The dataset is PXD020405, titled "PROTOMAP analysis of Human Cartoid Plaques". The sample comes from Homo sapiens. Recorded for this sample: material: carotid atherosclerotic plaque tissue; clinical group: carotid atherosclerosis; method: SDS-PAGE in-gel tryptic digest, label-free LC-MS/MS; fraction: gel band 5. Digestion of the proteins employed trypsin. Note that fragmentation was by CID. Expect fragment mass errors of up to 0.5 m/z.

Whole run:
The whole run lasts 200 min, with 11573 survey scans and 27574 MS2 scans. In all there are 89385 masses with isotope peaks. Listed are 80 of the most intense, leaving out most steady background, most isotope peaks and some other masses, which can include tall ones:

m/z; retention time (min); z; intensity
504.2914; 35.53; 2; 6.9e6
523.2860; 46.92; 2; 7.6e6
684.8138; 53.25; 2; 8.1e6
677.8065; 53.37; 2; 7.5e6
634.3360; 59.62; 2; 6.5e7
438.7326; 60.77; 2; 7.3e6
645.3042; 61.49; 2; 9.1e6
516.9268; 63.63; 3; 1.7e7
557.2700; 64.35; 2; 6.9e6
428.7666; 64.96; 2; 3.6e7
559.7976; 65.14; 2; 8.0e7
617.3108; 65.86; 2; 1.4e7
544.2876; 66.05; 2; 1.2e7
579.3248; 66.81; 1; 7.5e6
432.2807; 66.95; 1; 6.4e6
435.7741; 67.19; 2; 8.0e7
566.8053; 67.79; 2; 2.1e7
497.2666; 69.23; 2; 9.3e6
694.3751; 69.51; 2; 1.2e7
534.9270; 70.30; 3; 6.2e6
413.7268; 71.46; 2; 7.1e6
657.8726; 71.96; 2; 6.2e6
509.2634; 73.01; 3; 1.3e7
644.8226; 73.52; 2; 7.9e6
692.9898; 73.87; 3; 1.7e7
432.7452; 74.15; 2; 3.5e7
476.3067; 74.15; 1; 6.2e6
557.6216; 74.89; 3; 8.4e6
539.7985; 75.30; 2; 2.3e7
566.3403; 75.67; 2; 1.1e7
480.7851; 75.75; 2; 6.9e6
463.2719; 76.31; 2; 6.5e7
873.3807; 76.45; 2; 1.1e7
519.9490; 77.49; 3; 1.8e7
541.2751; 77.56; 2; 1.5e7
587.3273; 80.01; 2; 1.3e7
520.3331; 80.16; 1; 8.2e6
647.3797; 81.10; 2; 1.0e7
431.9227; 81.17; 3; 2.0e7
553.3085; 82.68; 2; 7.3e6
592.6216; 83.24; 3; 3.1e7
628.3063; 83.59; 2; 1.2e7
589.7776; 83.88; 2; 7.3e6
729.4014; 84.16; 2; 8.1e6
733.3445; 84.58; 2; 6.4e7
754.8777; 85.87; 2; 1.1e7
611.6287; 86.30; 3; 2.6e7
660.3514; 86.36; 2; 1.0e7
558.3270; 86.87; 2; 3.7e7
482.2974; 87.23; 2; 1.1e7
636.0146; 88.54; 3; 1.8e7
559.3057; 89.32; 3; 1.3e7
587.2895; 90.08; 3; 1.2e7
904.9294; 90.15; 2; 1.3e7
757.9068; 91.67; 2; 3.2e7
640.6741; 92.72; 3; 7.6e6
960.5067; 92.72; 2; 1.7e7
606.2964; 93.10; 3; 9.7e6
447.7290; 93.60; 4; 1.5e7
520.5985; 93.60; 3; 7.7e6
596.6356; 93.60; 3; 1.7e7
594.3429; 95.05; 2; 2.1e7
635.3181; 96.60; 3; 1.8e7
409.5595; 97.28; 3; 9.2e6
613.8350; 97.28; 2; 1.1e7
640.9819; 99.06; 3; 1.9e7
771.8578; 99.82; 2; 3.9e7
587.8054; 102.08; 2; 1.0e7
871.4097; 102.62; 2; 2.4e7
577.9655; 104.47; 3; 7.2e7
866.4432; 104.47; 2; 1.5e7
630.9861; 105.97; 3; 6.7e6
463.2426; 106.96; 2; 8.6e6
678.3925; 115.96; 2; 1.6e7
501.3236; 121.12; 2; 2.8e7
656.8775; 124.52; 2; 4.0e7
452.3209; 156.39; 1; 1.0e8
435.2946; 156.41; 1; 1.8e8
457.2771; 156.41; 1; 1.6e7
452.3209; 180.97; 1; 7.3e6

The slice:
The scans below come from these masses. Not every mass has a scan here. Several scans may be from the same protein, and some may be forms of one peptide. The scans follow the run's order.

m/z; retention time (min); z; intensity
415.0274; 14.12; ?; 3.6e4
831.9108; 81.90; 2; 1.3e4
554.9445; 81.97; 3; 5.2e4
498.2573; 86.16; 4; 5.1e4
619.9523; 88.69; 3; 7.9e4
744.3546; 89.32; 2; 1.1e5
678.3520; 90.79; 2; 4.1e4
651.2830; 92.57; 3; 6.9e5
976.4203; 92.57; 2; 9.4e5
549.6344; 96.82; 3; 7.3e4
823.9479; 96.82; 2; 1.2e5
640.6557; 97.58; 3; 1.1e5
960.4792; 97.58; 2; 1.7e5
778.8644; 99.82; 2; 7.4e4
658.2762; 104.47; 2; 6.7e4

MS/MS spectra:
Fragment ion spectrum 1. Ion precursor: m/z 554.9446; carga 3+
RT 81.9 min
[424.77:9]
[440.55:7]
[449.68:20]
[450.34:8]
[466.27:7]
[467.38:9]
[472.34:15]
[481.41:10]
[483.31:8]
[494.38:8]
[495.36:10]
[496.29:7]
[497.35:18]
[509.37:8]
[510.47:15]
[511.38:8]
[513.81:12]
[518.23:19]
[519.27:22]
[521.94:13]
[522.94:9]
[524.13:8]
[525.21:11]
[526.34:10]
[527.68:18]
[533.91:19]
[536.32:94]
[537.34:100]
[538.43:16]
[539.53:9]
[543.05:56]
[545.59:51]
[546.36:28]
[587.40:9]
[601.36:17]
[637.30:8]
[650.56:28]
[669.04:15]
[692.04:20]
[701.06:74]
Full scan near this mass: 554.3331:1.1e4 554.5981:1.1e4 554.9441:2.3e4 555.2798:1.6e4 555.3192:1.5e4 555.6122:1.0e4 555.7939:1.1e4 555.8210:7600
Best hit: DM(+15.99)TC(+57.02)LKPSIESPLR (99%)
Peak annotations:
701.06	y12^2
650.56	y11^2
601.36	y5
472.34	y4
513.81	y9^2
637.30	b5
466.27	b8-18^2

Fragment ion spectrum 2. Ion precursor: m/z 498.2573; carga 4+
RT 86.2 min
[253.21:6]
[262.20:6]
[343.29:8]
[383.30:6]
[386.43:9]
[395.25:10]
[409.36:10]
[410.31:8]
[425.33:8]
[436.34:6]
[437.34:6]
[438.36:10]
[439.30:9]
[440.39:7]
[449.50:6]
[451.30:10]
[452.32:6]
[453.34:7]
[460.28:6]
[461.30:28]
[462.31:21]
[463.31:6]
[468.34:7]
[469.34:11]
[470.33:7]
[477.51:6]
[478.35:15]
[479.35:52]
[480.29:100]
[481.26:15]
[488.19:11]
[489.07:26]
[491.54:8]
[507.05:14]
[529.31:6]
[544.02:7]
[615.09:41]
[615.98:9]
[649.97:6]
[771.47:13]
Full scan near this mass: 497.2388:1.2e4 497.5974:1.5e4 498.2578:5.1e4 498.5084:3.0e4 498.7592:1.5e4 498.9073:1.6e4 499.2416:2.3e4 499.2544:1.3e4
Best hit: LVQAAQM(+15.99)LQSDPYSVPAR (60%)
Peak annotations:
771.47	y7-18
395.25	b4-17 or y7^2
343.29	y3
425.33	y4-17
544.02	b10^2
649.97	b12^2
529.31	y5

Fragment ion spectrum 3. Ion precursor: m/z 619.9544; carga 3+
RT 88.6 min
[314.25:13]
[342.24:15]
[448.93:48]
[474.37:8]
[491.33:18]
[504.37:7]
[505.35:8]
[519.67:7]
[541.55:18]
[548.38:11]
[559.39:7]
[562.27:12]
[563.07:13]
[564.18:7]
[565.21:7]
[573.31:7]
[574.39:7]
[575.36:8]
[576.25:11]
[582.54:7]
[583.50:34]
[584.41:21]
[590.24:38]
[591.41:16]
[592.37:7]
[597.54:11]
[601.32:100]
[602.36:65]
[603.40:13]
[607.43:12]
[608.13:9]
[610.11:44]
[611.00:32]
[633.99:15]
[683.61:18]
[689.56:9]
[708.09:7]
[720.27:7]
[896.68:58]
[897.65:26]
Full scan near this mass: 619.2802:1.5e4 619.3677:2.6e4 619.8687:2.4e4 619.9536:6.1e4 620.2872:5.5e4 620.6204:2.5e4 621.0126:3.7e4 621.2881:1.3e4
Best hit: M(+15.99)GVEWTSC(+57.02)AEVVSQEK as its M+2 isotope (70%)
Peak annotations:
601.32	b5-18
590.24	y5
491.33	y4
683.61	b12^2
591.41	y5 isotope
633.99	b11^2
689.56	y6
575.36	b10-18^2
573.31	y5-17
519.67	b9^2
720.27	b6

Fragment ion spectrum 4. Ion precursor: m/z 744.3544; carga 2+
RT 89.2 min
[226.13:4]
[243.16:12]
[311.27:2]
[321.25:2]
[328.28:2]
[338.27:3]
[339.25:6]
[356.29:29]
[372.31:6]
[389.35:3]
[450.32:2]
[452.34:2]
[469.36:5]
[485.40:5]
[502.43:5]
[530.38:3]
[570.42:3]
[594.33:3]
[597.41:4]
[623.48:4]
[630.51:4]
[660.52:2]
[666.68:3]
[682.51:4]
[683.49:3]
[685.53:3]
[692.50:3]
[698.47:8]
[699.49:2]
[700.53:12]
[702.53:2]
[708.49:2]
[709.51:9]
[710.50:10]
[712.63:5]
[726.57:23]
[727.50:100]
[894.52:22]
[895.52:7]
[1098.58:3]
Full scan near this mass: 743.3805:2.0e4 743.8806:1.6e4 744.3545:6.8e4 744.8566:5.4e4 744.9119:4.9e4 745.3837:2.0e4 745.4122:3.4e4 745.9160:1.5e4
Best hit: IFEGM(+15.99)PVTFTC(+71.04)R (40%)
Peak annotations:
894.52	y7
243.16	b2-18
698.47	y5
895.52	y7 isotope
372.31	b3-18
597.41	y4
1098.58	y9
594.33	b5
450.32	y3
699.49	y5 isotope

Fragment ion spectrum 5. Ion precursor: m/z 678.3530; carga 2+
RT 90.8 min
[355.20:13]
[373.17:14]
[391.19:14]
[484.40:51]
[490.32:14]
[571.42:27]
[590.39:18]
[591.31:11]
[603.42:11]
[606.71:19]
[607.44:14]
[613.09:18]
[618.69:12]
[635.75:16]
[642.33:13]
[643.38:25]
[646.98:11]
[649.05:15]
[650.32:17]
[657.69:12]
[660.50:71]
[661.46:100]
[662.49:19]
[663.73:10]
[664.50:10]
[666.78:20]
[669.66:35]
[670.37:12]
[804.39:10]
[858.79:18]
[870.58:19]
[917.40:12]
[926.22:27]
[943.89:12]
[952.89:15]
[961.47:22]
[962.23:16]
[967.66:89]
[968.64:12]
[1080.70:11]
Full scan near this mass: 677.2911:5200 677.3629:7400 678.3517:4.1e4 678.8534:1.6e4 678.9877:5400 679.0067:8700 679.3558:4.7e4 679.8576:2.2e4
Best hit: M(+15.99)QNTLYLSLTR (60%)
Peak annotations:
967.66	b8
669.66	precursor-18^2
571.42	y5-18
373.17	b3-17
968.64	b8 isotope
1080.70	y9

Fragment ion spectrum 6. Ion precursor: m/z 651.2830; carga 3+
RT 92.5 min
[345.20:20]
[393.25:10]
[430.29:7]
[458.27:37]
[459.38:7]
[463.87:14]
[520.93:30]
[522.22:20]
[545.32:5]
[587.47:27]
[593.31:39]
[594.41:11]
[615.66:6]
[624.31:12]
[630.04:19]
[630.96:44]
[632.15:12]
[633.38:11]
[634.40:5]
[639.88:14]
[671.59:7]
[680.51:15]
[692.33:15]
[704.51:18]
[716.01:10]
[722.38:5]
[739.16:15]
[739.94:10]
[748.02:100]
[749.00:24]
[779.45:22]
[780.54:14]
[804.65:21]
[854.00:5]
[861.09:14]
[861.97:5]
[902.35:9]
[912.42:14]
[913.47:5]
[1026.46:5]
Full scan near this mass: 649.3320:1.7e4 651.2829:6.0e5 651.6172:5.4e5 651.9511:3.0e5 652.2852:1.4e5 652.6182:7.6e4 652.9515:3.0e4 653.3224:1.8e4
Best hit: AC(+57.02)LISM(+15.99)GYNM(+15.99)GEAEFAR (99%)
Peak annotations:
748.02	y13^2
630.96	y11^2
593.31	y5
458.27	b4
520.93	y9^2
587.47	b10^2
779.45	y7
804.65	y14^2
522.22	y4
345.20	b3
704.51	y12^2
692.33	b6
680.51	b12^2
463.87	y8^2
861.09	y15^2
912.42	b8
594.41	y5 isotope
393.25	y3
716.01	b13^2
430.29	a4
459.38	b4 isotope
615.66	b11^2
854.00	b15^2
722.38	y6
1026.46	b9
545.32	b5
913.47	b8 isotope

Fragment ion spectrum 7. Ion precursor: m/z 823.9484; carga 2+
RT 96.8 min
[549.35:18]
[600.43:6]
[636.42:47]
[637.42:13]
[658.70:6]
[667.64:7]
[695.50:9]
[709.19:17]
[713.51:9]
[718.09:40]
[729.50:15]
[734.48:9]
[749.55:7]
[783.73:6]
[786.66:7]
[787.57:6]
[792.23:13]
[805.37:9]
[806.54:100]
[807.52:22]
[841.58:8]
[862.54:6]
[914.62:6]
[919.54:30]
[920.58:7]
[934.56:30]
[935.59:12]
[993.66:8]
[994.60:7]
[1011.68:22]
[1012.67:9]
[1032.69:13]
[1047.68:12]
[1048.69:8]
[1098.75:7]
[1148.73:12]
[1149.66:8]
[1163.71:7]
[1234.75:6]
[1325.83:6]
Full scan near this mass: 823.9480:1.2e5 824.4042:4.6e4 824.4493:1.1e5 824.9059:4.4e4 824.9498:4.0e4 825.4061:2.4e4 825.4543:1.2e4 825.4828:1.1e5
Best hit: VITGQTLQGLSNLM(+15.99)R (99%)
Peak annotations:
806.54	y7
636.42	y5
718.09	y13^2
934.56	y8
807.52	y7 isotope
1011.68	b10
549.35	y4
709.19	y13-18^2
637.42	y5 isotope
1148.73	y10
935.59	y8 isotope
1047.68	y9
695.50	b7-18
1012.67	b10 isotope
713.51	b7
841.58	b8
1048.69	y9 isotope
1149.66	y10 isotope
993.66	b10-18
667.64	y12^2
1098.75	b11
749.55	y6
600.43	b6
1325.83	b13

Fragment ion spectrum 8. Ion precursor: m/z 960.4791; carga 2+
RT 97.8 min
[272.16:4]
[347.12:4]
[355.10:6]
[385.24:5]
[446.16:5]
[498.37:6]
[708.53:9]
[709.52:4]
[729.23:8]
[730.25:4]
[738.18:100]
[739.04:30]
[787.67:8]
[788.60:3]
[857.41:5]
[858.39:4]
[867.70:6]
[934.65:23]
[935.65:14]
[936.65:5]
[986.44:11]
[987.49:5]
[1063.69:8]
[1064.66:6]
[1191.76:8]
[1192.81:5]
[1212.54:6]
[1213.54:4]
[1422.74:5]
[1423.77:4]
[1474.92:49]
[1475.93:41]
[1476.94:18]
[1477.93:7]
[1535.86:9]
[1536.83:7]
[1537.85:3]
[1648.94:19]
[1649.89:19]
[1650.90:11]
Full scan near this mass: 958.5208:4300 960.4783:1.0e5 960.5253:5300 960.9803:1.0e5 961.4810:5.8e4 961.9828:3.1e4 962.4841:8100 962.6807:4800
Best hit: GEC(+57.02)VPGEQEPEPILIPR (99%)
Peak annotations:
738.18	y13^2
1474.92	y13
1475.93	y13 isotope
934.65	y8
1649.89	b15 isotope
1648.94	b15
935.65	y8 isotope
986.44	b9
708.53	y6
1535.86	b14
1063.69	y9
787.67	y14^2
1191.76	y10
1536.83	b14 isotope
498.37	y4
1212.54	b11
1064.66	y9 isotope
867.70	y15^2
987.49	b9 isotope
1422.74	b13
857.41	b8
385.24	y3
446.16	b4
1192.81	y10 isotope
347.12	b3
709.52	y6 isotope
1213.54	b11 isotope
1423.77	b13 isotope
272.16	y2

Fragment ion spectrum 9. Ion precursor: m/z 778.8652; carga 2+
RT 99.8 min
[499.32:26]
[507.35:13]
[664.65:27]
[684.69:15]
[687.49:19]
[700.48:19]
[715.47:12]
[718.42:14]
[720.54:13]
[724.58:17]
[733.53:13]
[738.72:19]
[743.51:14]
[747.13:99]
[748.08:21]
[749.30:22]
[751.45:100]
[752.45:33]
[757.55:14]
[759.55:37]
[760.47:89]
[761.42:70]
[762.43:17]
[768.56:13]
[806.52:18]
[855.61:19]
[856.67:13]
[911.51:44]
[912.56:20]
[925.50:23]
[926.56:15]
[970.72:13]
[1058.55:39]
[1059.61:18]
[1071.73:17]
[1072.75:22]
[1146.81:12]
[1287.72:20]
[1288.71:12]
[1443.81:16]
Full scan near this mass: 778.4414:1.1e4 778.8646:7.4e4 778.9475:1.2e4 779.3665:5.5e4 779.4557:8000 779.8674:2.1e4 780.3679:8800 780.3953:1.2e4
Best hit: none found

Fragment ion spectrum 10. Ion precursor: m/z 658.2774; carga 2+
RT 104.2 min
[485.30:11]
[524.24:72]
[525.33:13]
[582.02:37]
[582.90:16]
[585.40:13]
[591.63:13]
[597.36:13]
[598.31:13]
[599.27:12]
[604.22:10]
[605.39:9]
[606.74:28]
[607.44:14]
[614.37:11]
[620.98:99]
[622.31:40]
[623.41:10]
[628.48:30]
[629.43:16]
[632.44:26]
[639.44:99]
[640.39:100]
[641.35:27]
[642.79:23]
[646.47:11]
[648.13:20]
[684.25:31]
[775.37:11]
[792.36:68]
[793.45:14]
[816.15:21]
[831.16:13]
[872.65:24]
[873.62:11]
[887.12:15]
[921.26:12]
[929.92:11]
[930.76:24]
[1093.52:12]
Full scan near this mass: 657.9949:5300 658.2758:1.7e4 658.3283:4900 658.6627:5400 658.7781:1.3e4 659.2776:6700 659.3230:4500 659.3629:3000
Best hit: VGVNDFC(+57.02)PM(+15.99)GFG (75%); or VGVNDFC(+57.02)P(+15.99)MGFG (10%)
Peak annotations, assuming the first:
524.24	y5
792.36	b7
684.25	y6
632.44	b6
793.45	b7 isotope
525.33	y5 isotope
831.16	y7
1093.52	b10
614.37	b6-18
775.37	b7-17
485.30	b5

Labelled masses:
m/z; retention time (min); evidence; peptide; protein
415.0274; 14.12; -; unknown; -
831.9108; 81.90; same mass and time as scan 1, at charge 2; DM(+15.99)TC(+57.02)LKPSIESPLR; MXRA5
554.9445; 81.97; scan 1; DM(+15.99)TC(+57.02)LKPSIESPLR; MXRA5
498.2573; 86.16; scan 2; LVQAAQM(+15.99)LQSDPYSVPAR (uncertain); VCL, if the peptide is right
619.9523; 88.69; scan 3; M(+15.99)GVEWTSC(+57.02)AEVVSQEK as its M+2 isotope (uncertain); C2, if the peptide is right
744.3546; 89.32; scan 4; IFEGM(+15.99)PVTFTC(+71.04)R (only a guess); PALLD, if the peptide is right
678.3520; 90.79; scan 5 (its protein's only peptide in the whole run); M(+15.99)QNTLYLSLTR (uncertain); LGI2, if the peptide is right (rests on one peptide)
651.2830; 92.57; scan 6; AC(+57.02)LISM(+15.99)GYNM(+15.99)GEAEFAR; ACTN1 (or a close relative)
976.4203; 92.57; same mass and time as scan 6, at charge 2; AC(+57.02)LISM(+15.99)GYNM(+15.99)GEAEFAR; ACTN1 (or a close relative)
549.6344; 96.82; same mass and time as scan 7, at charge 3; VITGQTLQGLSNLM(+15.99)R; MXRA5
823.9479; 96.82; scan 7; VITGQTLQGLSNLM(+15.99)R; MXRA5
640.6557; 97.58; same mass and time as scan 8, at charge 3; GEC(+57.02)VPGEQEPEPILIPR; AMBP
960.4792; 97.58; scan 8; GEC(+57.02)VPGEQEPEPILIPR; AMBP
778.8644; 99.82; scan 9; unknown; -
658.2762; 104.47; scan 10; VGVNDFC(+57.02)PM(+15.99)GFG (site uncertain); BGN

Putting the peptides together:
- Scans 1 and 7: 2 peptides of Matrix-remodeling-associated protein 5 (MXRA5, Q9NR99). These scans cover residues 117-131 and 272-285 of its 2828 residues.